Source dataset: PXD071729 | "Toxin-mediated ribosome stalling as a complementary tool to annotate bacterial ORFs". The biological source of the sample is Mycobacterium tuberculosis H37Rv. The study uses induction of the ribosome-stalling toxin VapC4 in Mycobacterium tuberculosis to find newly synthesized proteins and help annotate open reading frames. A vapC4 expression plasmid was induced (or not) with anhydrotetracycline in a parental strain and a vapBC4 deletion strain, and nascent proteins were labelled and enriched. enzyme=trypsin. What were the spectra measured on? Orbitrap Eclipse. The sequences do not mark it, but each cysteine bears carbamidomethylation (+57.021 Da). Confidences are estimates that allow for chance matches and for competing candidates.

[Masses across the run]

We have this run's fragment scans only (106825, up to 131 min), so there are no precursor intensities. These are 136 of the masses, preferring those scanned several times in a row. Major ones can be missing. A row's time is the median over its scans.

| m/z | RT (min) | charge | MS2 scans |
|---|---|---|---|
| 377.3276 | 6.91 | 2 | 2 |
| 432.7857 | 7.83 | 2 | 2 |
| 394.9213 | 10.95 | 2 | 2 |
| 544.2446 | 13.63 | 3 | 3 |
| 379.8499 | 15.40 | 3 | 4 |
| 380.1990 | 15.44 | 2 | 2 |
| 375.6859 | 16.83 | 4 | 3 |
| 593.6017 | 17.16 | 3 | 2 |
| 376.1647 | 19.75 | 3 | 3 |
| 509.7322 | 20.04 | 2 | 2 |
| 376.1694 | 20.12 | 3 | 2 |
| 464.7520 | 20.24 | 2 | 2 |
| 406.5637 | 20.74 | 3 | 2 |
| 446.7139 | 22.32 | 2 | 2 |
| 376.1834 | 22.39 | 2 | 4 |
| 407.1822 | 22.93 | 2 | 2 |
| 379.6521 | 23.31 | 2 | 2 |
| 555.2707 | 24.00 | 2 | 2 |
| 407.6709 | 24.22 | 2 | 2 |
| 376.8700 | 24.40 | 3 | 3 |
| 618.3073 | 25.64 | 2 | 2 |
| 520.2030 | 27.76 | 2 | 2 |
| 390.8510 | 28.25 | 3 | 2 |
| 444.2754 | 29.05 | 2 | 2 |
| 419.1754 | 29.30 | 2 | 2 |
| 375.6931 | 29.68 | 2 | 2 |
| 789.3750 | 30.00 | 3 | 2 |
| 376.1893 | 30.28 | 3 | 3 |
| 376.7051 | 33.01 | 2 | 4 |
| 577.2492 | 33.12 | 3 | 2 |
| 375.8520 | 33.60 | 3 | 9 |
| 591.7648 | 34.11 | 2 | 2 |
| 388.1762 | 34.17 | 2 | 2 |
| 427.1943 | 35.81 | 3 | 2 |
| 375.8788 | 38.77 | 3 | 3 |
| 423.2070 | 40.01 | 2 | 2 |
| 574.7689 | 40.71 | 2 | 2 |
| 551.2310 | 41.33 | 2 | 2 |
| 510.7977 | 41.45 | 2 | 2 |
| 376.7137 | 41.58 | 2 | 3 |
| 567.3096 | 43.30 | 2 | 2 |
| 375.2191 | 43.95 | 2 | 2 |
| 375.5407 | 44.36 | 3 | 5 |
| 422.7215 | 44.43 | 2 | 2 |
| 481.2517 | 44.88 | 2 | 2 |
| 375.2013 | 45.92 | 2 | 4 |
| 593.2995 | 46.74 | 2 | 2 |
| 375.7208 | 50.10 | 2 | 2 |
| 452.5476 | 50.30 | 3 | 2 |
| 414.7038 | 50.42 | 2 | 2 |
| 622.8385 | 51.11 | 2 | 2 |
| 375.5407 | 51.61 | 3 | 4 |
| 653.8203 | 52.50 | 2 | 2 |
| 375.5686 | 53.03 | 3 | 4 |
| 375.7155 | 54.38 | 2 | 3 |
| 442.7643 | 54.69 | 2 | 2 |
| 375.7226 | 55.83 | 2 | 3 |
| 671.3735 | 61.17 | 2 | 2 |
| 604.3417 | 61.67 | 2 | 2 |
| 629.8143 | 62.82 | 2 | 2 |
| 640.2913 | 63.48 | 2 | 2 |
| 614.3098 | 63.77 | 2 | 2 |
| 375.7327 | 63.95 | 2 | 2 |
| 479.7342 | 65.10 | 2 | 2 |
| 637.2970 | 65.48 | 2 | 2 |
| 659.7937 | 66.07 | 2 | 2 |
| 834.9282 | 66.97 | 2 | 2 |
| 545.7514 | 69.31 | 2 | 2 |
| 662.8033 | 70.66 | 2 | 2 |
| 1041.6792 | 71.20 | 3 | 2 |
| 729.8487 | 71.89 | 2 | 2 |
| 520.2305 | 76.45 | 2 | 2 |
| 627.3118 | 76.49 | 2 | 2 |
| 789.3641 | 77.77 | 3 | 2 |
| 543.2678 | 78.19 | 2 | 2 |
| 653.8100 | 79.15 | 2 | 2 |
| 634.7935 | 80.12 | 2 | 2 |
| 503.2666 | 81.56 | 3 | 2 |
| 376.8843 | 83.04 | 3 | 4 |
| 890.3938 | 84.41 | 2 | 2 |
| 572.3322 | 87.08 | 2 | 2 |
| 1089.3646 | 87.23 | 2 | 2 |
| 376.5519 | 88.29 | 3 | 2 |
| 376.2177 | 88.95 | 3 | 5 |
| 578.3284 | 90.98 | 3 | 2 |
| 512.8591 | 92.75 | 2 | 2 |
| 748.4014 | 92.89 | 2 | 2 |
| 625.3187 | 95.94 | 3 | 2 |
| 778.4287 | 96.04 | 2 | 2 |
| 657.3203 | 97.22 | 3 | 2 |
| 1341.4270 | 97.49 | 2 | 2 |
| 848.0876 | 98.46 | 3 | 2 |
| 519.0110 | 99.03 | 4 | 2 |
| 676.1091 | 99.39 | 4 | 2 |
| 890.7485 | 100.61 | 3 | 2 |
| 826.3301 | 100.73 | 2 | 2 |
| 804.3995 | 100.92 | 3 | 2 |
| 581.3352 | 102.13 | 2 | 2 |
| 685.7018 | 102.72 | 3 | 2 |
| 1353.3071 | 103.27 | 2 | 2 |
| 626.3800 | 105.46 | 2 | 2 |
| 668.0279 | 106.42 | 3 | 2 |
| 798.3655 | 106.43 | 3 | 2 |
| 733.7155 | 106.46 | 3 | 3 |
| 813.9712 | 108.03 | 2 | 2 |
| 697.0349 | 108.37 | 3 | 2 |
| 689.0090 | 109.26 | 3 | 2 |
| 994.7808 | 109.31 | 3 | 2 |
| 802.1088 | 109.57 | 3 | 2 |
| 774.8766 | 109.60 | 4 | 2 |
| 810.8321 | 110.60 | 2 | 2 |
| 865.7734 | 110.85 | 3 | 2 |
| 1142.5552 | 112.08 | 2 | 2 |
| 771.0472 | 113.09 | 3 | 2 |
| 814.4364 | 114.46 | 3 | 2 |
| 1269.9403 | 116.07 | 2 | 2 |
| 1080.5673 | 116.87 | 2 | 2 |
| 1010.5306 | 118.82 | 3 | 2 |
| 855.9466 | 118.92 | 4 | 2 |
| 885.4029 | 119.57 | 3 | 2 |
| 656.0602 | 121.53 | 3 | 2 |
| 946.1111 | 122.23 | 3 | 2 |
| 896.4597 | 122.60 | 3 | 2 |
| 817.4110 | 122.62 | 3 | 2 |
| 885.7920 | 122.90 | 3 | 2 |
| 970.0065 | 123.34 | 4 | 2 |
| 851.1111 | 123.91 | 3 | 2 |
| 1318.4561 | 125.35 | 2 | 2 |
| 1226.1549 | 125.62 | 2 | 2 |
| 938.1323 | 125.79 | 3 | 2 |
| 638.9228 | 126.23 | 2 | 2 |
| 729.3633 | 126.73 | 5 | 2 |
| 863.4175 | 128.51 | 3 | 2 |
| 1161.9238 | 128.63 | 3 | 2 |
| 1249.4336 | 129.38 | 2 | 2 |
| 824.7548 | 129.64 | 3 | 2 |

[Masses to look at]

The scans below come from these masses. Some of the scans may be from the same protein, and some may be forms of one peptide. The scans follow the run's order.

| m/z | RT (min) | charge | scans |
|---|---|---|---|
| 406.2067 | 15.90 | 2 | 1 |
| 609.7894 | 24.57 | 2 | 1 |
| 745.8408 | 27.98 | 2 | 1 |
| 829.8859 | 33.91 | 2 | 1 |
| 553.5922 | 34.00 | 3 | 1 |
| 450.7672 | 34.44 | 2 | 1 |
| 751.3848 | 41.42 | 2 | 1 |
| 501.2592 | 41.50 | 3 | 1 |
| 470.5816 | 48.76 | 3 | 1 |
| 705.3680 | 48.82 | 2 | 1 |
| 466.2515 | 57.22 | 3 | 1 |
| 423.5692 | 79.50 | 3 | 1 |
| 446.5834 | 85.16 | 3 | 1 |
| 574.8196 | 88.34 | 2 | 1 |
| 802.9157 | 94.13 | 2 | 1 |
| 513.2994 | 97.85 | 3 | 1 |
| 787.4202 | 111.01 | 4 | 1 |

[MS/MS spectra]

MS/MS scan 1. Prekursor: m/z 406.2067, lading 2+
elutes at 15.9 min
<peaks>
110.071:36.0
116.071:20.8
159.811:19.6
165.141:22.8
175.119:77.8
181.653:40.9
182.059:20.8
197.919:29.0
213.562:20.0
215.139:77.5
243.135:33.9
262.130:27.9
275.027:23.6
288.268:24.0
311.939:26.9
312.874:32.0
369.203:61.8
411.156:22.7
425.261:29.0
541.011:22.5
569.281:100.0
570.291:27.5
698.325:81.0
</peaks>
Call: LEAEGHR
Assignment confidence: good, 95%
From: Alanine aminotransferase (aspC, P9WQ91)
Identified fragments:
<peaks>
110.071:36.0 immonium H
116.071:20.8 n/a
159.811:19.6 n/a
165.141:22.8 n/a
175.119:77.8 y_1
181.653:40.9 n/a
182.059:20.8 n/a
197.919:29.0 n/a
213.562:20.0 n/a
215.139:77.5 a_2
243.135:33.9 b_2
262.130:27.9 n/a
275.027:23.6 n/a
288.268:24.0 n/a
311.939:26.9 n/a
312.874:32.0 n/a
369.203:61.8 y_3
411.156:22.7 n/a
425.261:29.0 n/a
541.011:22.5 n/a
569.281:100.0 y_5
570.291:27.5 n/a
698.325:81.0 y_6
</peaks>

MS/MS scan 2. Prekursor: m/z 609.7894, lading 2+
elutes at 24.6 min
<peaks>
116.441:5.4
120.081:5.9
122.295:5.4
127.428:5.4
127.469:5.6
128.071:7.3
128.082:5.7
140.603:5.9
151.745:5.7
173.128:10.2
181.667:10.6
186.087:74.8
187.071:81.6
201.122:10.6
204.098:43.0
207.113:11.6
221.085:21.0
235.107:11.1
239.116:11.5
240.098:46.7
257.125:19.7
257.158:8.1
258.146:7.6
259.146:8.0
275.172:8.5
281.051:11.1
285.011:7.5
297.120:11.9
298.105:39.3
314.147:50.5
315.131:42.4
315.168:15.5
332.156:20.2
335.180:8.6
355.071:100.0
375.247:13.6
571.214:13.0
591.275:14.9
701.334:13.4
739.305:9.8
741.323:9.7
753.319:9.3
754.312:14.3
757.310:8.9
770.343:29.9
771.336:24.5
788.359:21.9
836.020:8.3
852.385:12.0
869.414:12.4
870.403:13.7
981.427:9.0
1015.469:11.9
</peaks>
Call: ISNAGGSNSVQQG
Assignment confidence: firm, 99%
From: Possible conserved membrane protein (Rv0314c, O07241)
Identified fragments:
<peaks>
116.441:5.4 n/a
120.081:5.9 n/a
122.295:5.4 n/a
127.428:5.4 n/a
127.469:5.6 n/a
128.071:7.3 n/a
128.082:5.7 n/a
140.603:5.9 n/a
151.745:5.7 n/a
173.128:10.2 a_2
181.667:10.6 n/a
186.087:74.8 y_2-H2O
187.071:81.6 y_2-NH3
201.122:10.6 b_2
204.098:43.0 y_2
207.113:11.6 n/a
221.085:21.0 n/a
235.107:11.1 n/a
239.116:11.5 n/a
240.098:46.7 n/a
257.125:19.7 n/a
257.158:8.1 n/a
258.146:7.6 n/a
259.146:8.0 n/a
275.172:8.5 n/a
281.051:11.1 n/a
285.011:7.5 n/a
297.120:11.9 n/a
298.105:39.3 n/a
314.147:50.5 y_3-H2O
315.131:42.4 y_3-NH3
315.168:15.5 b_3
332.156:20.2 y_3
335.180:8.6 n/a
355.071:100.0 n/a
375.247:13.6 n/a
571.214:13.0 n/a
591.275:14.9 n/a
701.334:13.4 b_8
739.305:9.8 n/a
741.323:9.7 n/a
753.319:9.3 n/a
754.312:14.3 n/a
757.310:8.9 n/a
770.343:29.9 b_9-H2O
771.336:24.5 b_9-NH3
788.359:21.9 b_9
836.020:8.3 n/a
852.385:12.0 n/a
869.414:12.4 b_10-H2O
870.403:13.7 b_10-NH3
981.427:9.0 n/a
1015.469:11.9 b_11
</peaks>

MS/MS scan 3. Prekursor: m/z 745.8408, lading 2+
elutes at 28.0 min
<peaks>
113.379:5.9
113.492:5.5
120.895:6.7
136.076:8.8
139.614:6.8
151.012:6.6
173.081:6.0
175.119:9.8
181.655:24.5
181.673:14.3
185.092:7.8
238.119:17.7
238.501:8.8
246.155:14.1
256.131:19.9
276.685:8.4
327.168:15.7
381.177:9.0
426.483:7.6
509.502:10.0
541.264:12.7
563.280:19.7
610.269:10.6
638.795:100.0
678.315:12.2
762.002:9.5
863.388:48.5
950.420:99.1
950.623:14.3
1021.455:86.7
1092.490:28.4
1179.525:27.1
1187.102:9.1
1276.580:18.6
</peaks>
Call: VDPSAASGQDSTEAR
Assignment confidence: firm, 99%
From: Sec-independent protein translocase protein TatA (tatA, P9WGA1)
Identified fragments:
<peaks>
113.379:5.9 n/a
113.492:5.5 n/a
120.895:6.7 n/a
136.076:8.8 n/a
139.614:6.8 n/a
151.012:6.6 n/a
173.081:6.0 n/a
175.119:9.8 y_1
181.655:24.5 n/a
181.673:14.3 n/a
185.092:7.8 int PS
238.119:17.7 int PSA-H2O
238.501:8.8 n/a
246.155:14.1 y_2
256.131:19.9 int PSA
276.685:8.4 n/a
327.168:15.7 int PSAA
381.177:9.0 b_4-H2O
426.483:7.6 n/a
509.502:10.0 n/a
541.264:12.7 b_6
563.280:19.7 y_5
610.269:10.6 n/a
638.795:100.0 y_13(2+)
678.315:12.2 n/a
762.002:9.5 n/a
863.388:48.5 y_8
950.420:99.1 y_9
950.623:14.3 n/a
1021.455:86.7 y_10
1092.490:28.4 y_11
1179.525:27.1 y_12
1187.102:9.1 n/a
1276.580:18.6 y_13
</peaks>

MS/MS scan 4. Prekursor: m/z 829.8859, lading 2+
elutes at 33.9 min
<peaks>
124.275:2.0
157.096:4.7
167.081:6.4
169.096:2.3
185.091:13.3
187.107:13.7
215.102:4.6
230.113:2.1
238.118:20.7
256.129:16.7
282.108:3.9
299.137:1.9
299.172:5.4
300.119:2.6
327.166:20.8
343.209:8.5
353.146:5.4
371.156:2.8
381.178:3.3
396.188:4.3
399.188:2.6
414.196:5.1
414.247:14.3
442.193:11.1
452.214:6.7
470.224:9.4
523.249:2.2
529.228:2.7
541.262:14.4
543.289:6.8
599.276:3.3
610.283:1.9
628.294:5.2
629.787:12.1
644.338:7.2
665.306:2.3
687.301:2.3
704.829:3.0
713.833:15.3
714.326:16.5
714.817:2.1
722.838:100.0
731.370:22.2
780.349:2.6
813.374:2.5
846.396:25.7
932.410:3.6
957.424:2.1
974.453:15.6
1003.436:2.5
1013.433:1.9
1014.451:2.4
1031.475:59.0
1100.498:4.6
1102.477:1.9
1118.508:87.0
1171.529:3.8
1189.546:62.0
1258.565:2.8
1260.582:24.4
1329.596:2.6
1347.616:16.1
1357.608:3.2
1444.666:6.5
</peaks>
Against scan 3, this peptide measures about 168.09 Da heavier. Shared peaks include scan 3's b_6. Moved by the same mass: that scan's y_1 to 343.21 (y_3 here), y_2 to 414.25 (y_4 here), y_5 to 731.37 (y_7 here), y_8 to 1031.48 (y_10 here), y_9 to 1118.51 (y_11 here).
Call: VDPSAASGQDSTEARPA
Assignment confidence: firm, 99%
From: Sec-independent protein translocase protein TatA (tatA, P9WGA1)
Identified fragments:
<peaks>
124.275:2.0 n/a
157.096:4.7 int PS-CO
167.081:6.4 int PS-H2O
169.096:2.3 y_2-H2O
185.091:13.3 int PS
187.107:13.7 y_2
215.102:4.6 b_2
230.113:2.1 int SAA
238.118:20.7 int PSA-H2O
256.129:16.7 int PSA
282.108:3.9 int DPS-H2O
299.137:1.9 n/a
299.172:5.4 n/a
300.119:2.6 int DPS
327.166:20.8 int PSAA
343.209:8.5 y_3
353.146:5.4 n/a
371.156:2.8 int DPSA
381.178:3.3 b_4-H2O
396.188:4.3 n/a
399.188:2.6 b_4
414.196:5.1 int PSAAS
414.247:14.3 y_4
442.193:11.1 n/a
452.214:6.7 b_5-H2O
470.224:9.4 b_5
523.249:2.2 b_6-H2O
529.228:2.7 n/a
541.262:14.4 b_6
543.289:6.8 y_5
599.276:3.3 n/a
610.283:1.9 b_7-H2O
628.294:5.2 b_7
629.787:12.1 n/a
644.338:7.2 y_6
665.306:2.3 y_14-H2O(2+)
687.301:2.3 n/a
704.829:3.0 n/a
713.833:15.3 y_15-H2O(2+)
714.326:16.5 y_15-NH3(2+)
714.817:2.1 n/a
722.838:100.0 y_15(2+)
731.370:22.2 y_7
780.349:2.6 y_16(2+)
813.374:2.5 b_9
846.396:25.7 y_8
932.410:3.6 n/a
957.424:2.1 y_9-NH3
974.453:15.6 y_9
1003.436:2.5 n/a
1013.433:1.9 n/a
1014.451:2.4 y_10-NH3
1031.475:59.0 y_10
1100.498:4.6 y_11-H2O
1102.477:1.9 n/a
1118.508:87.0 y_11
1171.529:3.8 y_12-H2O
1189.546:62.0 y_12
1258.565:2.8 n/a
1260.582:24.4 y_13
1329.596:2.6 y_14-H2O
1347.616:16.1 y_14
1357.608:3.2 n/a
1444.666:6.5 y_15
</peaks>

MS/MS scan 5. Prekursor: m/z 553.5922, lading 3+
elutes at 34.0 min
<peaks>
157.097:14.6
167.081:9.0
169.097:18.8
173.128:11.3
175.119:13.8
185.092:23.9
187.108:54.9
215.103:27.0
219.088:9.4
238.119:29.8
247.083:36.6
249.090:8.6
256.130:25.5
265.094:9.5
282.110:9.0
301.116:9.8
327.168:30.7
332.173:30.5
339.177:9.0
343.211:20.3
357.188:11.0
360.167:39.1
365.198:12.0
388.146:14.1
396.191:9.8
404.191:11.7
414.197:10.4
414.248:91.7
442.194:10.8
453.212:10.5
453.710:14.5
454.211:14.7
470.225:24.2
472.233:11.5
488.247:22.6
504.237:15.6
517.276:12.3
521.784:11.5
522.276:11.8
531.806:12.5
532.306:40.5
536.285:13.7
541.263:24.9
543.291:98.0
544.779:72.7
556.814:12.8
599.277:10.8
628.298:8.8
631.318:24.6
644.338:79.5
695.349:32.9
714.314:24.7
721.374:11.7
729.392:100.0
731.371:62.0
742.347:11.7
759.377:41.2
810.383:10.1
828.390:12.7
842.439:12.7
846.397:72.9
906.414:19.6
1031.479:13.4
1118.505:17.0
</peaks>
Same neutral mass as scan 4, in a different charge state and at about the same time. The peaks in common include that scan's y_3, y_4, y_5, y_6, y_7, y_8, y_10 and y_11.
Call: VDPSAASGQDSTEARPA
Assignment confidence: firm, 99%
From: Sec-independent protein translocase protein TatA (tatA, P9WGA1)
Identified fragments:
<peaks>
157.097:14.6 int PS-CO
167.081:9.0 int PS-H2O
169.097:18.8 y_2-H2O
173.128:11.3 n/a
175.119:13.8 n/a
185.092:23.9 int PS
187.108:54.9 y_2
215.103:27.0 b_2
219.088:9.4 n/a
238.119:29.8 int PSA-H2O
247.083:36.6 n/a
249.090:8.6 n/a
256.130:25.5 int PSA
265.094:9.5 n/a
282.110:9.0 n/a
301.116:9.8 int GQD
327.168:30.7 int PSAA
332.173:30.5 n/a
339.177:9.0 n/a
343.211:20.3 y_3
357.188:11.0 y_7-H2O(2+)
360.167:39.1 n/a
365.198:12.0 n/a
388.146:14.1 int SGQD
396.191:9.8 n/a
404.191:11.7 n/a
414.197:10.4 int PSAAS
414.248:91.7 y_4
442.194:10.8 n/a
453.212:10.5 n/a
453.710:14.5 n/a
454.211:14.7 n/a
470.225:24.2 b_5
472.233:11.5 n/a
488.247:22.6 n/a
504.237:15.6 n/a
517.276:12.3 n/a
521.784:11.5 n/a
522.276:11.8 n/a
531.806:12.5 n/a
532.306:40.5 n/a
536.285:13.7 n/a
541.263:24.9 b_6
543.291:98.0 y_5
544.779:72.7 n/a
556.814:12.8 n/a
599.277:10.8 n/a
628.298:8.8 b_7
631.318:24.6 n/a
644.338:79.5 y_6
695.349:32.9 n/a
714.314:24.7 n/a
721.374:11.7 n/a
729.392:100.0 n/a
731.371:62.0 y_7
742.347:11.7 n/a
759.377:41.2 n/a
810.383:10.1 n/a
828.390:12.7 y_8-H2O
842.439:12.7 n/a
846.397:72.9 y_8
906.414:19.6 n/a
1031.479:13.4 y_10
1118.505:17.0 y_11
</peaks>
Probably mixed in: VTM(+15.99)QNLNDR [z=2] - y_1 at 175.12; y_3 at 404.19; y_4 at 517.28; y_5 at 631.32; y_6 at 759.38; y_7 at 906.41

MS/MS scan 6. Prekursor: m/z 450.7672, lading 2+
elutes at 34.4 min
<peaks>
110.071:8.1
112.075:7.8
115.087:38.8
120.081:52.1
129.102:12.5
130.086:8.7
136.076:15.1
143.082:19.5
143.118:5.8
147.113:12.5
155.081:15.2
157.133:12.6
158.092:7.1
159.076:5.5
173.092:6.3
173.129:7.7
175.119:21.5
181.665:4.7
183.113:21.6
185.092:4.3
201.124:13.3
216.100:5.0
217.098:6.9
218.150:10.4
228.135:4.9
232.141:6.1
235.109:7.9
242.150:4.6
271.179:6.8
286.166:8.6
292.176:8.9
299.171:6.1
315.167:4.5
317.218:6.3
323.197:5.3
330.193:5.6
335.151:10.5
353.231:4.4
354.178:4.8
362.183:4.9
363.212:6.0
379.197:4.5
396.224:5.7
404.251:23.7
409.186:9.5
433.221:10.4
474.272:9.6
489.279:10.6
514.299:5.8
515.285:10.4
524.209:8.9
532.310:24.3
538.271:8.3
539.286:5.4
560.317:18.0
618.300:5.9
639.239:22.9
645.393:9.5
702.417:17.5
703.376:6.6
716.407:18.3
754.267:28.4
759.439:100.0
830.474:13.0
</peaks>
Call: KALNDAIR
Assignment confidence: good, 90%
From: Putative antitoxin VapB37 (vapB37, P9WJ27)
Identified fragments:
<peaks>
110.071:8.1 n/a
112.075:7.8 n/a
115.087:38.8 n/a
120.081:52.1 n/a
129.102:12.5 n/a
130.086:8.7 n/a
136.076:15.1 n/a
143.082:19.5 n/a
143.118:5.8 n/a
147.113:12.5 n/a
155.081:15.2 n/a
157.133:12.6 n/a
158.092:7.1 y_1-NH3
159.076:5.5 n/a
173.092:6.3 n/a
173.129:7.7 n/a
175.119:21.5 y_1
181.665:4.7 n/a
183.113:21.6 b_2-NH3
185.092:4.3 n/a
201.124:13.3 n/a
216.100:5.0 n/a
217.098:6.9 n/a
218.150:10.4 n/a
228.135:4.9 n/a
232.141:6.1 n/a
235.109:7.9 n/a
242.150:4.6 n/a
271.179:6.8 y_2-NH3
286.166:8.6 n/a
292.176:8.9 n/a
299.171:6.1 n/a
315.167:4.5 n/a
317.218:6.3 n/a
323.197:5.3 n/a
330.193:5.6 n/a
335.151:10.5 n/a
353.231:4.4 n/a
354.178:4.8 n/a
362.183:4.9 n/a
363.212:6.0 n/a
379.197:4.5 n/a
396.224:5.7 n/a
404.251:23.7 n/a
409.186:9.5 n/a
433.221:10.4 n/a
474.272:9.6 y_4
489.279:10.6 n/a
514.299:5.8 n/a
515.285:10.4 n/a
524.209:8.9 n/a
532.310:24.3 n/a
538.271:8.3 n/a
539.286:5.4 n/a
560.317:18.0 n/a
618.300:5.9 n/a
639.239:22.9 n/a
645.393:9.5 n/a
702.417:17.5 n/a
703.376:6.6 n/a
716.407:18.3 n/a
754.267:28.4 n/a
759.439:100.0 n/a
830.474:13.0 n/a
</peaks>
Probably mixed in: AAGGLQSVAK [z=2] - b_2 at 143.08; y_1 at 147.11; y_2 at 218.15; y_3 at 317.22; y_4 at 404.25; y_5 at 532.31; y_6 at 645.39; y_7 at 702.42; y_8 at 759.44; y_9 at 830.47

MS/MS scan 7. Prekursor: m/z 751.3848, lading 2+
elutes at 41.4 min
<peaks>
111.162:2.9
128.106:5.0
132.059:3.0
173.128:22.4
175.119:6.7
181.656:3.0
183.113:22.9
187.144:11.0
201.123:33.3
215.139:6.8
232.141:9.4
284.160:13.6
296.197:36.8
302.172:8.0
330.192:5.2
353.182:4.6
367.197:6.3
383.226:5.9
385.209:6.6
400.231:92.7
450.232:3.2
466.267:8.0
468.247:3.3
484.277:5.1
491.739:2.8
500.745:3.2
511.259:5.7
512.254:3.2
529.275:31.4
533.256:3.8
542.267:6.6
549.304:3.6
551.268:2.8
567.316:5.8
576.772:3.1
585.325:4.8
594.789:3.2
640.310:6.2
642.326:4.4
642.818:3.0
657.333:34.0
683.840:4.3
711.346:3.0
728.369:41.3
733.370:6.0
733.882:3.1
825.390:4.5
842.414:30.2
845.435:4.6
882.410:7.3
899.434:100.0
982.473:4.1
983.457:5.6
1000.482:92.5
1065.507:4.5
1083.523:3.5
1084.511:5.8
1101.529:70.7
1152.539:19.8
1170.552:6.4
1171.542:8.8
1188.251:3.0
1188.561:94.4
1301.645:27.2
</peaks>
Call: VTLSTTGNAQEPAGR
Assignment confidence: firm, 99%
From: Probable serine protease HtrA1 (htrA1, O06291)
Identified fragments:
<peaks>
111.162:2.9 n/a
128.106:5.0 n/a
132.059:3.0 n/a
173.128:22.4 a_2
175.119:6.7 y_1
181.656:3.0 n/a
183.113:22.9 b_2-H2O
187.144:11.0 int TL-CO
201.123:33.3 b_2
215.139:6.8 int TL
232.141:9.4 y_2
284.160:13.6 int TLS-H2O
296.197:36.8 b_3-H2O
302.172:8.0 int TLS
330.192:5.2 n/a
353.182:4.6 n/a
367.197:6.3 n/a
383.226:5.9 b_4-H2O
385.209:6.6 n/a
400.231:92.7 y_4
450.232:3.2 n/a
466.267:8.0 n/a
468.247:3.3 n/a
484.277:5.1 b_5-H2O
491.739:2.8 y_10-H2O(2+)
500.745:3.2 y_10(2+)
511.259:5.7 y_5-H2O
512.254:3.2 n/a
529.275:31.4 y_5
533.256:3.8 n/a
542.267:6.6 y_11-H2O(2+)
549.304:3.6 n/a
551.268:2.8 y_11(2+)
567.316:5.8 n/a
576.772:3.1 n/a
585.325:4.8 b_6-H2O
594.789:3.2 y_12(2+)
640.310:6.2 y_6-NH3
642.326:4.4 y_13-H2O(2+)
642.818:3.0 y_13-NH3(2+)
657.333:34.0 y_6
683.840:4.3 n/a
711.346:3.0 y_7-NH3
728.369:41.3 y_7
733.370:6.0 n/a
733.882:3.1 n/a
825.390:4.5 y_8-NH3
842.414:30.2 y_8
845.435:4.6 b_9
882.410:7.3 y_9-NH3
899.434:100.0 y_9
982.473:4.1 y_10-H2O
983.457:5.6 y_10-NH3
1000.482:92.5 y_10
1065.507:4.5 n/a
1083.523:3.5 y_11-H2O
1084.511:5.8 n/a
1101.529:70.7 y_11
1152.539:19.8 n/a
1170.552:6.4 y_12-H2O
1171.542:8.8 y_12-NH3
1188.251:3.0 n/a
1188.561:94.4 y_12
1301.645:27.2 y_13
</peaks>

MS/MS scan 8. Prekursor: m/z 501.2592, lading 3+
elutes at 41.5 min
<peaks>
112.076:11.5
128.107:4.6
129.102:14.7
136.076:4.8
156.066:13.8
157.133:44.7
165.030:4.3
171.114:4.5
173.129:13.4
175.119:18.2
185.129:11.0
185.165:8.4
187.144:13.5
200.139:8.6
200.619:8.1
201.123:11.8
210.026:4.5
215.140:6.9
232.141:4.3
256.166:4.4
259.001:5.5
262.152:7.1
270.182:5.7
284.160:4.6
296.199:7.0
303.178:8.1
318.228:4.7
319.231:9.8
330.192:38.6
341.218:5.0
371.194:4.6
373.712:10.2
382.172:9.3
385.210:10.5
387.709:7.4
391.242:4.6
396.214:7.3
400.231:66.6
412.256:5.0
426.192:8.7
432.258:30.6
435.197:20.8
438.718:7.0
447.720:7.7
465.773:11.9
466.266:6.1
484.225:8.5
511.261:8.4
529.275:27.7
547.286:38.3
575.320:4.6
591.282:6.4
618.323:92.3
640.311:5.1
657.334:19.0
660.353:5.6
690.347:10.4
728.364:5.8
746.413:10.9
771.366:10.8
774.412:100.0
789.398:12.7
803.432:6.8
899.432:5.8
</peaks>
Same neutral mass as scan 7, at another charge and at about the same time. The peaks in common include scan 7's b_2, y_1, y_2, y_4, y_5, y_6, y_7 and y_9.
Call: VTLSTTGNAQEPAGR
Assignment confidence: firm, 99%
From: Probable serine protease HtrA1 (htrA1, O06291)
Identified fragments:
<peaks>
112.076:11.5 n/a
128.107:4.6 n/a
129.102:14.7 n/a
136.076:4.8 n/a
156.066:13.8 n/a
157.133:44.7 n/a
165.030:4.3 n/a
171.114:4.5 n/a
173.129:13.4 a_2
175.119:18.2 y_1
185.129:11.0 n/a
185.165:8.4 n/a
187.144:13.5 n/a
200.139:8.6 n/a
200.619:8.1 y_4(2+)
201.123:11.8 b_2
210.026:4.5 n/a
215.140:6.9 n/a
232.141:4.3 y_2
256.166:4.4 n/a
259.001:5.5 n/a
262.152:7.1 n/a
270.182:5.7 n/a
284.160:4.6 n/a
296.199:7.0 b_3-H2O
303.178:8.1 y_3
318.228:4.7 n/a
319.231:9.8 n/a
330.192:38.6 n/a
341.218:5.0 n/a
371.194:4.6 n/a
373.712:10.2 n/a
382.172:9.3 n/a
385.210:10.5 n/a
387.709:7.4 n/a
391.242:4.6 n/a
396.214:7.3 n/a
400.231:66.6 y_4
412.256:5.0 n/a
426.192:8.7 n/a
432.258:30.6 n/a
435.197:20.8 n/a
438.718:7.0 n/a
447.720:7.7 n/a
465.773:11.9 n/a
466.266:6.1 n/a
484.225:8.5 n/a
511.261:8.4 y_5-H2O
529.275:27.7 y_5
547.286:38.3 n/a
575.320:4.6 n/a
591.282:6.4 n/a
618.323:92.3 n/a
640.311:5.1 y_6-NH3
657.334:19.0 y_6
660.353:5.6 b_7
690.347:10.4 n/a
728.364:5.8 y_7
746.413:10.9 n/a
771.366:10.8 n/a
774.412:100.0 n/a
789.398:12.7 n/a
803.432:6.8 n/a
899.432:5.8 y_9
</peaks>

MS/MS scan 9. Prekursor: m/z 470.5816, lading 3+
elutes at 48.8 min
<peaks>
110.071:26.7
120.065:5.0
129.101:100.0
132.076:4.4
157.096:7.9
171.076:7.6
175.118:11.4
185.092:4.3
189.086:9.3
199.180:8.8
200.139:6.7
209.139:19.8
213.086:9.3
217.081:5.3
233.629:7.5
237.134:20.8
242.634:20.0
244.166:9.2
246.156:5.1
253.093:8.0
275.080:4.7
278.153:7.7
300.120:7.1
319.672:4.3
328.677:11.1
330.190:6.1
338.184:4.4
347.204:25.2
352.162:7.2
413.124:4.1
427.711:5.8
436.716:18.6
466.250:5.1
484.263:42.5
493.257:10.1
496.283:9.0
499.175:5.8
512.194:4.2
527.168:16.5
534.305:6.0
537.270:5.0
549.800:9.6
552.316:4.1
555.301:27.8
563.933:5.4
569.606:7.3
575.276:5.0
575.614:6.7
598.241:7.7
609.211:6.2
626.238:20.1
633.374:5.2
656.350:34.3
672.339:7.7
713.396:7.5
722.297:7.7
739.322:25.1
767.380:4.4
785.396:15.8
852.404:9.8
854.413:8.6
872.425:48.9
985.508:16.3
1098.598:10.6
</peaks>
Call: HVTLTVKPDPDST
Assignment confidence: good, 90%
From: Probable serine protease HtrA1 (htrA1, O06291)
Identified fragments:
<peaks>
110.071:26.7 immonium H
120.065:5.0 y_1
129.101:100.0 n/a
132.076:4.4 n/a
157.096:7.9 n/a
171.076:7.6 n/a
175.118:11.4 n/a
185.092:4.3 n/a
189.086:9.3 y_2-H2O
199.180:8.8 n/a
200.139:6.7 n/a
209.139:19.8 a_2
213.086:9.3 n/a
217.081:5.3 n/a
233.629:7.5 n/a
237.134:20.8 b_2
242.634:20.0 n/a
244.166:9.2 n/a
246.156:5.1 n/a
253.093:8.0 n/a
275.080:4.7 n/a
278.153:7.7 n/a
300.120:7.1 n/a
319.672:4.3 n/a
328.677:11.1 n/a
330.190:6.1 n/a
338.184:4.4 b_3
347.204:25.2 n/a
352.162:7.2 n/a
413.124:4.1 n/a
427.711:5.8 n/a
436.716:18.6 n/a
466.250:5.1 n/a
484.263:42.5 n/a
493.257:10.1 n/a
496.283:9.0 b_9(2+)
499.175:5.8 n/a
512.194:4.2 n/a
527.168:16.5 n/a
534.305:6.0 b_5-H2O
537.270:5.0 n/a
549.800:9.6 n/a
552.316:4.1 b_5
555.301:27.8 n/a
563.933:5.4 n/a
569.606:7.3 n/a
575.276:5.0 n/a
575.614:6.7 n/a
598.241:7.7 n/a
609.211:6.2 n/a
626.238:20.1 n/a
633.374:5.2 b_6-H2O
656.350:34.3 n/a
672.339:7.7 n/a
713.396:7.5 n/a
722.297:7.7 n/a
739.322:25.1 n/a
767.380:4.4 n/a
785.396:15.8 n/a
852.404:9.8 n/a
854.413:8.6 n/a
872.425:48.9 n/a
985.508:16.3 n/a
1098.598:10.6 n/a
</peaks>
Probably mixed in: GVNCDHVLISETAHTAR [z=4] - b_2 at 157.10; y_1 at 175.12; y_2 at 246.16; y_3 at 347.20; y_4 at 484.26; y_5 at 555.30; y_6 at 656.35; y_7 at 785.40; y_8 at 872.43; y_9 at 985.51; y_10 at 1098.60

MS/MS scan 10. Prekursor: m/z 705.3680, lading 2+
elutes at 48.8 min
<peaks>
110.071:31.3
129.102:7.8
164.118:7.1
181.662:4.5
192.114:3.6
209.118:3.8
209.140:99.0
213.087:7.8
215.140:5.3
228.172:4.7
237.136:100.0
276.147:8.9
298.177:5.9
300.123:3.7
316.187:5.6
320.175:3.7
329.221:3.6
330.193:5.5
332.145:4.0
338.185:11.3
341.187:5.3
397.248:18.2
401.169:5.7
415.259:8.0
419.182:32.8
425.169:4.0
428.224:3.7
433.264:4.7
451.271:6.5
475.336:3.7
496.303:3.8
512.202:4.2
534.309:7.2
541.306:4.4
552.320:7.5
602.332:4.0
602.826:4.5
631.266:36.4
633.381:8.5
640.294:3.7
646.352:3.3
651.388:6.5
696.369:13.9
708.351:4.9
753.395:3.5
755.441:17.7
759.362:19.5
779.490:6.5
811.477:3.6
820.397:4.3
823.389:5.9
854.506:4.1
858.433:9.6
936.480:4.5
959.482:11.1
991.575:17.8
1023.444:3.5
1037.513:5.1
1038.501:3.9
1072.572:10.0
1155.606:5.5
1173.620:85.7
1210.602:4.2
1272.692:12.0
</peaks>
Same neutral mass as scan 9, in a different charge state and at about the same time. Recurring here: scan 9's b_2, b_3 and b_5.
Call: HVTLTVKPDPDST
Assignment confidence: firm, 99%
From: Probable serine protease HtrA1 (htrA1, O06291)
Identified fragments:
<peaks>
110.071:31.3 immonium H
129.102:7.8 n/a
164.118:7.1 n/a
181.662:4.5 n/a
192.114:3.6 n/a
209.118:3.8 n/a
209.140:99.0 a_2
213.087:7.8 n/a
215.140:5.3 int TL
228.172:4.7 int VK
237.136:100.0 b_2
276.147:8.9 n/a
298.177:5.9 n/a
300.123:3.7 int PDS
316.187:5.6 n/a
320.175:3.7 b_3-H2O
329.221:3.6 int TVK
330.193:5.5 n/a
332.145:4.0 n/a
338.185:11.3 b_3
341.187:5.3 int KPD
397.248:18.2 n/a
401.169:5.7 y_4-H2O
415.259:8.0 int VTLT
419.182:32.8 y_4
425.169:4.0 n/a
428.224:3.7 n/a
433.264:4.7 b_4-H2O
451.271:6.5 b_4
475.336:3.7 n/a
496.303:3.8 n/a
512.202:4.2 n/a
534.309:7.2 b_5-H2O
541.306:4.4 n/a
552.320:7.5 b_5
602.332:4.0 b_11(2+)
602.826:4.5 n/a
631.266:36.4 y_6
633.381:8.5 b_6-H2O
640.294:3.7 n/a
646.352:3.3 n/a
651.388:6.5 b_6
696.369:13.9 prec-H2O(2+)
708.351:4.9 n/a
753.395:3.5 n/a
755.441:17.7 n/a
759.362:19.5 y_7
779.490:6.5 b_7
811.477:3.6 n/a
820.397:4.3 n/a
823.389:5.9 n/a
854.506:4.1 n/a
858.433:9.6 y_8
936.480:4.5 n/a
959.482:11.1 y_9
991.575:17.8 b_9
1023.444:3.5 n/a
1037.513:5.1 n/a
1038.501:3.9 n/a
1072.572:10.0 y_10
1155.606:5.5 y_11-H2O
1173.620:85.7 y_11
1210.602:4.2 n/a
1272.692:12.0 y_12
</peaks>

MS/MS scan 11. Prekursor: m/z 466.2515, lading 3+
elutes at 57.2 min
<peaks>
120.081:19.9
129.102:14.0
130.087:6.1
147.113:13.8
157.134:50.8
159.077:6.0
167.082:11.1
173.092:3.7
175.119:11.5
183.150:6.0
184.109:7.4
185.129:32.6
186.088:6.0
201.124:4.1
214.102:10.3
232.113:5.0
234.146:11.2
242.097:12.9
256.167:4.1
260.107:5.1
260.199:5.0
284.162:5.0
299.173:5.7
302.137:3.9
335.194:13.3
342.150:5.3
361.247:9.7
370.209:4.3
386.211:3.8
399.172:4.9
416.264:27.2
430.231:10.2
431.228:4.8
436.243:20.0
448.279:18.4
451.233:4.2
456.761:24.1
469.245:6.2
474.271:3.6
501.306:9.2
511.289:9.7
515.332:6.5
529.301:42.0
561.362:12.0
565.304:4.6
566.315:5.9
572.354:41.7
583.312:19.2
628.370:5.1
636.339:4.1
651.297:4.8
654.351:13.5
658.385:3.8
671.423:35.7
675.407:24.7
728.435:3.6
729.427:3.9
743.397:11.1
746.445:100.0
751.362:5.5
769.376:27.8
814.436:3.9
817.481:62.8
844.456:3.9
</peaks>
Call: KTAEVVDAFTTSK
Assignment confidence: firm, 99%
From: Probable serine protease HtrA1 (htrA1, O06291)
Identified fragments:
<peaks>
120.081:19.9 immonium F
129.102:14.0 y_1-H2O
130.087:6.1 y_1-NH3
147.113:13.8 y_1
157.134:50.8 n/a
159.077:6.0 n/a
167.082:11.1 n/a
173.092:3.7 n/a
175.119:11.5 n/a
183.150:6.0 n/a
184.109:7.4 n/a
185.129:32.6 n/a
186.088:6.0 n/a
201.124:4.1 n/a
214.102:10.3 n/a
232.113:5.0 n/a
234.146:11.2 y_2
242.097:12.9 n/a
256.167:4.1 n/a
260.107:5.1 n/a
260.199:5.0 n/a
284.162:5.0 b_3-NH3
299.173:5.7 n/a
302.137:3.9 int TAE
335.194:13.3 y_3
342.150:5.3 n/a
361.247:9.7 n/a
370.209:4.3 n/a
386.211:3.8 n/a
399.172:4.9 n/a
416.264:27.2 n/a
430.231:10.2 b_4
431.228:4.8 n/a
436.243:20.0 y_4
448.279:18.4 n/a
451.233:4.2 n/a
456.761:24.1 n/a
469.245:6.2 n/a
474.271:3.6 n/a
501.306:9.2 a_5
511.289:9.7 b_5-H2O
515.332:6.5 n/a
529.301:42.0 b_5
561.362:12.0 n/a
565.304:4.6 y_5-H2O
566.315:5.9 n/a
572.354:41.7 n/a
583.312:19.2 y_5
628.370:5.1 b_6
636.339:4.1 y_6-H2O
651.297:4.8 n/a
654.351:13.5 y_6
658.385:3.8 n/a
671.423:35.7 n/a
675.407:24.7 n/a
728.435:3.6 n/a
729.427:3.9 n/a
743.397:11.1 b_7
746.445:100.0 n/a
751.362:5.5 y_7-H2O
769.376:27.8 y_7
814.436:3.9 b_8
817.481:62.8 n/a
844.456:3.9 n/a
</peaks>
Probably mixed in: LAANLSTIK [z=2] - b_2 at 185.13; b_3 at 256.17; y_2 at 260.20; y_3 at 361.25; b_4 at 370.21; y_4 at 448.28; y_5 at 561.36; y_6 at 675.41; y_7 at 746.45; y_8 at 817.48

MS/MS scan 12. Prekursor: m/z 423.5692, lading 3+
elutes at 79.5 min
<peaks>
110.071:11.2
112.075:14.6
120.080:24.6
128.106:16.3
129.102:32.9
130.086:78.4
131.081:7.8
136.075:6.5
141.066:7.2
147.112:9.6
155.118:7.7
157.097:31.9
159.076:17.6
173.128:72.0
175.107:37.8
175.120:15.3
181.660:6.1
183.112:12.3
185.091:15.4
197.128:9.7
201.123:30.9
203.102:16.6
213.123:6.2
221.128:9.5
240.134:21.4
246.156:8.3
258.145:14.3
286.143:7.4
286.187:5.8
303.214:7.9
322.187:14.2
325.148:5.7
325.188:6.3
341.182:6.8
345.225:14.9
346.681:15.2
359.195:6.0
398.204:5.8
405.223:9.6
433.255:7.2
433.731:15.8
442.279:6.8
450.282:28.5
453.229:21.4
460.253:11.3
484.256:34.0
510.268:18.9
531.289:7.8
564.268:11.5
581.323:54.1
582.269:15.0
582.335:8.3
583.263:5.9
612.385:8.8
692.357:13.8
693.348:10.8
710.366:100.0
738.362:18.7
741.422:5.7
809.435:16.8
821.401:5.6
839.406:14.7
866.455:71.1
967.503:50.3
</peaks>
Call: ELERPLADVAR
Assignment confidence: good, 90%
From: Possible conserved membrane protein (Rv0314c, O07241)
Identified fragments:
<peaks>
110.071:11.2 n/a
112.075:14.6 n/a
120.080:24.6 n/a
128.106:16.3 n/a
129.102:32.9 n/a
130.086:78.4 n/a
131.081:7.8 n/a
136.075:6.5 n/a
141.066:7.2 n/a
147.112:9.6 n/a
155.118:7.7 n/a
157.097:31.9 n/a
159.076:17.6 n/a
173.128:72.0 n/a
175.107:37.8 n/a
175.120:15.3 y_1
181.660:6.1 n/a
183.112:12.3 n/a
185.091:15.4 n/a
197.128:9.7 n/a
201.123:30.9 n/a
203.102:16.6 n/a
213.123:6.2 n/a
221.128:9.5 n/a
240.134:21.4 n/a
246.156:8.3 y_2
258.145:14.3 n/a
286.143:7.4 n/a
286.187:5.8 n/a
303.214:7.9 n/a
322.187:14.2 n/a
325.148:5.7 n/a
325.188:6.3 n/a
341.182:6.8 n/a
345.225:14.9 y_3
346.681:15.2 n/a
359.195:6.0 n/a
398.204:5.8 n/a
405.223:9.6 n/a
433.255:7.2 n/a
433.731:15.8 n/a
442.279:6.8 n/a
450.282:28.5 n/a
453.229:21.4 n/a
460.253:11.3 y_4
484.256:34.0 n/a
510.268:18.9 b_4-H2O
531.289:7.8 y_5
564.268:11.5 n/a
581.323:54.1 n/a
582.269:15.0 n/a
582.335:8.3 n/a
583.263:5.9 n/a
612.385:8.8 n/a
692.357:13.8 n/a
693.348:10.8 n/a
710.366:100.0 n/a
738.362:18.7 n/a
741.422:5.7 y_7
809.435:16.8 n/a
821.401:5.6 n/a
839.406:14.7 n/a
866.455:71.1 n/a
967.503:50.3 n/a
</peaks>

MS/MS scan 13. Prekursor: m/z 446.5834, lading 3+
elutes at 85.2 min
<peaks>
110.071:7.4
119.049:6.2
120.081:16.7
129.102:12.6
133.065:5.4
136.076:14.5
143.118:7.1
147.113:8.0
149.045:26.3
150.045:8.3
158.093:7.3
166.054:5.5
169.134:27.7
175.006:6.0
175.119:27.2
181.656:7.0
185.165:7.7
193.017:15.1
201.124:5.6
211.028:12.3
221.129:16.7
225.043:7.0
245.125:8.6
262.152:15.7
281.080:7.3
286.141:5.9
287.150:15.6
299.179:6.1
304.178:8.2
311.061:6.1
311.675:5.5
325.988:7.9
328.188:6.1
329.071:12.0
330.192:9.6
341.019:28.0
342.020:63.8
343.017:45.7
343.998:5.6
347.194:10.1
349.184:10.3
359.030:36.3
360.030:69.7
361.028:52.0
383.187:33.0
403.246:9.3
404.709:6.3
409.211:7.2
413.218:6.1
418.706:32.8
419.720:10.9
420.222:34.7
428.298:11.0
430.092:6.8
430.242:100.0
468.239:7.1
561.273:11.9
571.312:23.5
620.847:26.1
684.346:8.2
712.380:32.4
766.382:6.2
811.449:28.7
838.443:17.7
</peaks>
Call: PVFRPPVDPASR
Assignment confidence: firm, 99%
From: Probable serine protease HtrA1 (htrA1, O06291)
Identified fragments:
<peaks>
110.071:7.4 n/a
119.049:6.2 n/a
120.081:16.7 immonium F
129.102:12.6 n/a
133.065:5.4 n/a
136.076:14.5 n/a
143.118:7.1 n/a
147.113:8.0 n/a
149.045:26.3 n/a
150.045:8.3 n/a
158.093:7.3 y_1-NH3
166.054:5.5 n/a
169.134:27.7 a_2
175.006:6.0 n/a
175.119:27.2 y_1
181.656:7.0 n/a
185.165:7.7 n/a
193.017:15.1 n/a
201.124:5.6 n/a
211.028:12.3 n/a
221.129:16.7 n/a
225.043:7.0 n/a
245.125:8.6 y_2-NH3
262.152:15.7 y_2
281.080:7.3 n/a
286.141:5.9 n/a
287.150:15.6 n/a
299.179:6.1 b_5(2+)
304.178:8.2 n/a
311.061:6.1 n/a
311.675:5.5 n/a
325.988:7.9 n/a
328.188:6.1 n/a
329.071:12.0 n/a
330.192:9.6 n/a
341.019:28.0 n/a
342.020:63.8 n/a
343.017:45.7 n/a
343.998:5.6 n/a
347.194:10.1 n/a
349.184:10.3 n/a
359.030:36.3 n/a
360.030:69.7 n/a
361.028:52.0 n/a
383.187:33.0 n/a
403.246:9.3 int VFR
404.709:6.3 n/a
409.211:7.2 int PPVD
413.218:6.1 y_4-NH3
418.706:32.8 n/a
419.720:10.9 y_8(2+)
420.222:34.7 n/a
428.298:11.0 n/a
430.092:6.8 n/a
430.242:100.0 y_4
468.239:7.1 n/a
561.273:11.9 n/a
571.312:23.5 y_10(2+)
620.847:26.1 y_11(2+)
684.346:8.2 n/a
712.380:32.4 n/a
766.382:6.2 n/a
811.449:28.7 n/a
838.443:17.7 y_8
</peaks>

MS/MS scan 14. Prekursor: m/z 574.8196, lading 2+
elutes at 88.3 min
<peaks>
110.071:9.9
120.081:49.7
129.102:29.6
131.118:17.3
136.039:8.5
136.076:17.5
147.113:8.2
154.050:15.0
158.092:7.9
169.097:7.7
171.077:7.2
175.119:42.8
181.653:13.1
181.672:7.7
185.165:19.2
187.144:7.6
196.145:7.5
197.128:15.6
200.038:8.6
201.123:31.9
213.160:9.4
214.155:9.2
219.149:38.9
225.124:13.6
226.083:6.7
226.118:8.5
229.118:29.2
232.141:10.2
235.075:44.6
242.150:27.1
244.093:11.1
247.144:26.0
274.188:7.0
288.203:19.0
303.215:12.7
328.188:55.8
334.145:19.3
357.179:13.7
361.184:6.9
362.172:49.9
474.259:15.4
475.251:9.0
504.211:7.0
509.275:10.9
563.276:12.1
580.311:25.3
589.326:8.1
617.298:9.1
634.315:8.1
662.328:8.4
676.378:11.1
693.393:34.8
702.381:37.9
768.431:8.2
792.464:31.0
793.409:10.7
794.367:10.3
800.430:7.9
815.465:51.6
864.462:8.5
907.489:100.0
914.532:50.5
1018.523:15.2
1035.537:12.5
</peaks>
Call: LQDVLYEIR
Assignment confidence: firm, 99%
From: Alanine aminotransferase (aspC, P9WQ91)
Identified fragments:
<peaks>
110.071:9.9 n/a
120.081:49.7 n/a
129.102:29.6 n/a
131.118:17.3 n/a
136.039:8.5 n/a
136.076:17.5 immonium Y
147.113:8.2 n/a
154.050:15.0 n/a
158.092:7.9 y_1-NH3
169.097:7.7 n/a
171.077:7.2 n/a
175.119:42.8 y_1
181.653:13.1 n/a
181.672:7.7 n/a
185.165:19.2 n/a
187.144:7.6 n/a
196.145:7.5 n/a
197.128:15.6 n/a
200.038:8.6 n/a
201.123:31.9 n/a
213.160:9.4 n/a
214.155:9.2 a_2
219.149:38.9 n/a
225.124:13.6 b_2-NH3
226.083:6.7 n/a
226.118:8.5 n/a
229.118:29.2 n/a
232.141:10.2 n/a
235.075:44.6 n/a
242.150:27.1 b_2
244.093:11.1 n/a
247.144:26.0 n/a
274.188:7.0 n/a
288.203:19.0 y_2
303.215:12.7 n/a
328.188:55.8 int DVL
334.145:19.3 n/a
357.179:13.7 b_3
361.184:6.9 n/a
362.172:49.9 n/a
474.259:15.4 n/a
475.251:9.0 n/a
504.211:7.0 n/a
509.275:10.9 y_8-H2O(2+)
563.276:12.1 n/a
580.311:25.3 y_4
589.326:8.1 n/a
617.298:9.1 n/a
634.315:8.1 n/a
662.328:8.4 n/a
676.378:11.1 n/a
693.393:34.8 y_5
702.381:37.9 n/a
768.431:8.2 n/a
792.464:31.0 y_6
793.409:10.7 n/a
794.367:10.3 n/a
800.430:7.9 n/a
815.465:51.6 n/a
864.462:8.5 n/a
907.489:100.0 y_7
914.532:50.5 n/a
1018.523:15.2 y_8-NH3
1035.537:12.5 n/a
</peaks>
Probably mixed in: SM(+15.99)VLEVLEGR [z=2] - y_2 at 232.14; b_2 at 235.08; b_3 at 334.15; y_3 at 361.18; y_6 at 702.38; y_7 at 815.47; y_8 at 914.53

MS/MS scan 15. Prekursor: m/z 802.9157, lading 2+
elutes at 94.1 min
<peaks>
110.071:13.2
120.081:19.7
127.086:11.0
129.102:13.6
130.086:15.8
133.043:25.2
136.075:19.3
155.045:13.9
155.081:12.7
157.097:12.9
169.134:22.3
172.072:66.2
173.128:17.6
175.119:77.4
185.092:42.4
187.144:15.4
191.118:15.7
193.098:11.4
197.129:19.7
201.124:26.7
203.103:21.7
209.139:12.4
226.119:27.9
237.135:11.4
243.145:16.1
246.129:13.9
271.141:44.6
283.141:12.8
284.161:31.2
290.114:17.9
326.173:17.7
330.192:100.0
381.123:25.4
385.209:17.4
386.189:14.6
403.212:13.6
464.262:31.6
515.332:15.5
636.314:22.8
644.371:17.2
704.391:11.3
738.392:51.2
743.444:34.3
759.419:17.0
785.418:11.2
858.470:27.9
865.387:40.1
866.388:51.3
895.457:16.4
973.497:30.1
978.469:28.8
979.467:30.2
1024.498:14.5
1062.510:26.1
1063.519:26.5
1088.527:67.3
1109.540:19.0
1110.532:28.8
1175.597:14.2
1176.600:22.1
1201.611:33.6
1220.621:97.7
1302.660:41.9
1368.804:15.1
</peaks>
Call: TTVTLDDDVEQLVR at M+1
Assignment confidence: firm, 99%
From: Putative antitoxin VapB37 (vapB37, P9WJ27)
Identified fragments:
<peaks>
110.071:13.2 n/a
120.081:19.7 n/a
127.086:11.0 n/a
129.102:13.6 n/a
130.086:15.8 n/a
133.043:25.2 n/a
136.075:19.3 n/a
155.045:13.9 n/a
155.081:12.7 n/a
157.097:12.9 n/a
169.134:22.3 n/a
172.072:66.2 n/a
173.128:17.6 n/a
175.119:77.4 y_1
185.092:42.4 b_2-H2O
187.144:15.4 n/a
191.118:15.7 n/a
193.098:11.4 n/a
197.129:19.7 n/a
201.124:26.7 n/a
203.103:21.7 b_2
209.139:12.4 n/a
226.119:27.9 n/a
237.135:11.4 n/a
243.145:16.1 n/a
246.129:13.9 n/a
271.141:44.6 n/a
283.141:12.8 n/a
284.161:31.2 b_3-H2O
290.114:17.9 n/a
326.173:17.7 n/a
330.192:100.0 n/a
381.123:25.4 n/a
385.209:17.4 b_4-H2O
386.189:14.6 n/a
403.212:13.6 n/a
464.262:31.6 n/a
515.332:15.5 y_4
636.314:22.8 n/a
644.371:17.2 y_5
704.391:11.3 n/a
738.392:51.2 n/a
743.444:34.3 y_6
759.419:17.0 n/a
785.418:11.2 n/a
858.470:27.9 y_7
865.387:40.1 n/a
866.388:51.3 n/a
895.457:16.4 n/a
973.497:30.1 y_8
978.469:28.8 n/a
979.467:30.2 n/a
1024.498:14.5 n/a
1062.510:26.1 n/a
1063.519:26.5 n/a
1088.527:67.3 y_9
1109.540:19.0 n/a
1110.532:28.8 n/a
1175.597:14.2 n/a
1176.600:22.1 n/a
1201.611:33.6 y_10
1220.621:97.7 n/a
1302.660:41.9 y_11
1368.804:15.1 n/a
</peaks>

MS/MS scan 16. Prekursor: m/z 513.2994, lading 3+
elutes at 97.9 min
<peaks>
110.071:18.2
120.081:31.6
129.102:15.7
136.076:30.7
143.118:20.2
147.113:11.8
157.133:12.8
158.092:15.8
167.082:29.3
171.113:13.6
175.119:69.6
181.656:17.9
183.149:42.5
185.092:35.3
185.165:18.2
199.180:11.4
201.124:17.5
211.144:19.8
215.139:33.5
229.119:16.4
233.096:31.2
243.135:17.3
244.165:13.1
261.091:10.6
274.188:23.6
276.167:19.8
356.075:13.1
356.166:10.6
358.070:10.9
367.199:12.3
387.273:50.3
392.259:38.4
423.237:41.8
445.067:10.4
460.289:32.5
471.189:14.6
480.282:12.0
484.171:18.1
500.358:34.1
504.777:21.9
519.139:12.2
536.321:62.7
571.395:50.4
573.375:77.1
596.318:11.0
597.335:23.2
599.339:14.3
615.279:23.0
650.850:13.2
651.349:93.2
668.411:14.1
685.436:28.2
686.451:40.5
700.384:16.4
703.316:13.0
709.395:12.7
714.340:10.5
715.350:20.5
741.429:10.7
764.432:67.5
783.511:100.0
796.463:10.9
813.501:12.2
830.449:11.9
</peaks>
Call: IRELERPLADVAR
Assignment confidence: good, 90%
From: Possible conserved membrane protein (Rv0314c, O07241)
Identified fragments:
<peaks>
110.071:18.2 n/a
120.081:31.6 n/a
129.102:15.7 n/a
136.076:30.7 n/a
143.118:20.2 n/a
147.113:11.8 n/a
157.133:12.8 n/a
158.092:15.8 y_1-NH3
167.082:29.3 n/a
171.113:13.6 n/a
175.119:69.6 y_1
181.656:17.9 n/a
183.149:42.5 n/a
185.092:35.3 n/a
185.165:18.2 n/a
199.180:11.4 n/a
201.124:17.5 n/a
211.144:19.8 n/a
215.139:33.5 n/a
229.119:16.4 n/a
233.096:31.2 n/a
243.135:17.3 n/a
244.165:13.1 n/a
261.091:10.6 n/a
274.188:23.6 n/a
276.167:19.8 n/a
356.075:13.1 n/a
356.166:10.6 n/a
358.070:10.9 n/a
367.199:12.3 n/a
387.273:50.3 n/a
392.259:38.4 n/a
423.237:41.8 n/a
445.067:10.4 n/a
460.289:32.5 n/a
471.189:14.6 n/a
480.282:12.0 n/a
484.171:18.1 n/a
500.358:34.1 n/a
504.777:21.9 y_9-H2O(2+)
519.139:12.2 n/a
536.321:62.7 n/a
571.395:50.4 n/a
573.375:77.1 n/a
596.318:11.0 n/a
597.335:23.2 b_10(2+)
599.339:14.3 n/a
615.279:23.0 n/a
650.850:13.2 n/a
651.349:93.2 n/a
668.411:14.1 n/a
685.436:28.2 n/a
686.451:40.5 n/a
700.384:16.4 n/a
703.316:13.0 n/a
709.395:12.7 n/a
714.340:10.5 n/a
715.350:20.5 n/a
741.429:10.7 y_7
764.432:67.5 n/a
783.511:100.0 n/a
796.463:10.9 n/a
813.501:12.2 n/a
830.449:11.9 n/a
</peaks>

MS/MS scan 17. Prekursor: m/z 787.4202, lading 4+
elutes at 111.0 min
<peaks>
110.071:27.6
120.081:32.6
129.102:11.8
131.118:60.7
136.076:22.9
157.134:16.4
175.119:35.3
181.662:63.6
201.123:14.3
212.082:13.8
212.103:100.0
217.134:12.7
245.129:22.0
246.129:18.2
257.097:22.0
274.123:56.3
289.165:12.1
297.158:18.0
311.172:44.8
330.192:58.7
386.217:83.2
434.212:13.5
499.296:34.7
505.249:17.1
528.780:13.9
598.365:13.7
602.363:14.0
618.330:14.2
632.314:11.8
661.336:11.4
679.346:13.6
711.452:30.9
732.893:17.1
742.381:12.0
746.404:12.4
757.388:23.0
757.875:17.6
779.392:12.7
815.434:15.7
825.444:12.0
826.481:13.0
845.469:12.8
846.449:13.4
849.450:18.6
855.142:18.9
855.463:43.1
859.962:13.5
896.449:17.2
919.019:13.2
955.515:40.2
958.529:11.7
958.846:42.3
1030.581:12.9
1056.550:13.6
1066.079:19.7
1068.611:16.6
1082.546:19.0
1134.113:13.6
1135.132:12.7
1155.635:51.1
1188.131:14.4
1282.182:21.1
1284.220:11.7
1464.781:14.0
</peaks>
Call: LCPNVPAQHAIQVALGGHQSIEDLVLPGGR
Assignment confidence: good, 90%
From: Alanine aminotransferase (aspC, P9WQ91)
Identified fragments:
<peaks>
110.071:27.6 immonium H
120.081:32.6 n/a
129.102:11.8 n/a
131.118:60.7 n/a
136.076:22.9 n/a
157.134:16.4 n/a
175.119:35.3 y_1
181.662:63.6 n/a
201.123:14.3 n/a
212.082:13.8 n/a
212.103:100.0 int PGG
217.134:12.7 n/a
245.129:22.0 n/a
246.129:18.2 a_2
257.097:22.0 n/a
274.123:56.3 b_2
289.165:12.1 y_3
297.158:18.0 int PAQ
311.172:44.8 int PNV
330.192:58.7 n/a
386.217:83.2 y_4
434.212:13.5 int PAQH
499.296:34.7 y_5
505.249:17.1 int PAQHA
528.780:13.9 n/a
598.365:13.7 y_6
602.363:14.0 n/a
618.330:14.2 n/a
632.314:11.8 n/a
661.336:11.4 n/a
679.346:13.6 n/a
711.452:30.9 y_7
732.893:17.1 n/a
742.381:12.0 n/a
746.404:12.4 n/a
757.388:23.0 n/a
757.875:17.6 n/a
779.392:12.7 n/a
815.434:15.7 y_16-H2O(2+)
825.444:12.0 n/a
826.481:13.0 y_8
845.469:12.8 n/a
846.449:13.4 n/a
849.450:18.6 n/a
855.142:18.9 y_25(3+)
855.463:43.1 n/a
859.962:13.5 y_17(2+)
896.449:17.2 n/a
919.019:13.2 n/a
955.515:40.2 y_9
958.529:11.7 y_28(3+)
958.846:42.3 n/a
1030.581:12.9 n/a
1056.550:13.6 n/a
1066.079:19.7 n/a
1068.611:16.6 y_10
1082.546:19.0 n/a
1134.113:13.6 y_22(2+)
1135.132:12.7 n/a
1155.635:51.1 y_11
1188.131:14.4 n/a
1282.182:21.1 y_25(2+)
1284.220:11.7 n/a
1464.781:14.0 n/a
</peaks>

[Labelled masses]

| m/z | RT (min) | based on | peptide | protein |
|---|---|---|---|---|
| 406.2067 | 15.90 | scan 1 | LEAEGHR | aspC |
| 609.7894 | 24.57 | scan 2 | ISNAGGSNSVQQG | Possible conserved membrane protein (O07241) |
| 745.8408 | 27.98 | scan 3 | VDPSAASGQDSTEAR | tatA |
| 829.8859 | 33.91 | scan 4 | VDPSAASGQDSTEARPA | tatA |
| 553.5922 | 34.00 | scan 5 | VDPSAASGQDSTEARPA | tatA |
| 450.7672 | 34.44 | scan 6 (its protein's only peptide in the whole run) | KALNDAIR | vapB37 (rests on one peptide) |
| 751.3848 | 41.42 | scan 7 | VTLSTTGNAQEPAGR | htrA1 |
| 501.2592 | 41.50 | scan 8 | VTLSTTGNAQEPAGR | htrA1 |
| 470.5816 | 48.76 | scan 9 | HVTLTVKPDPDST | htrA1 |
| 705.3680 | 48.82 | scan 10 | HVTLTVKPDPDST | htrA1 |
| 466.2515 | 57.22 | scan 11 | KTAEVVDAFTTSK | htrA1 |
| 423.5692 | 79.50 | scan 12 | ELERPLADVAR | Possible conserved membrane protein (O07241) |
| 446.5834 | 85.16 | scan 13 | PVFRPPVDPASR | htrA1 |
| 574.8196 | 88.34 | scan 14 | LQDVLYEIR | aspC |
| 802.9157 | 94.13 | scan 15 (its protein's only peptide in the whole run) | TTVTLDDDVEQLVR at M+1 | vapB37 (rests on one peptide) |
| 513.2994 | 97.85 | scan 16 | IRELERPLADVAR | Possible conserved membrane protein (O07241) |
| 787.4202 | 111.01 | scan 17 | LCPNVPAQHAIQVALGGHQSIEDLVLPGGR | aspC |

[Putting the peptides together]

- Scans 1, 14 and 17: 3 peptides of Alanine aminotransferase (aspC, P9WQ91). These scans cover residues 34-42, 52-58 and 301-330 of its 429 residues.
- Scans 2, 12 and 16: 3 peptides of Possible conserved membrane protein (Rv0314c, O07241). These scans cover residues 20-32 and 208-220 of its 220 residues.
- Scans 3, 4 and 5: 2 peptides of Sec-independent protein translocase protein TatA (tatA, P9WGA1). These scans cover residues 67-83 of its 83 residues.
- Scans 6 and 15: 2 peptides of Putative antitoxin VapB37 (vapB37, P9WJ27). These scans cover residues 3-16 and 28-35 of its 84 residues.
- Scans 7, 8, 9, 10, 11 and 13: 4 peptides of Probable serine protease HtrA1 (htrA1, O06291). These scans cover residues 45-56, 201-228 and 516-528 of its 528 residues.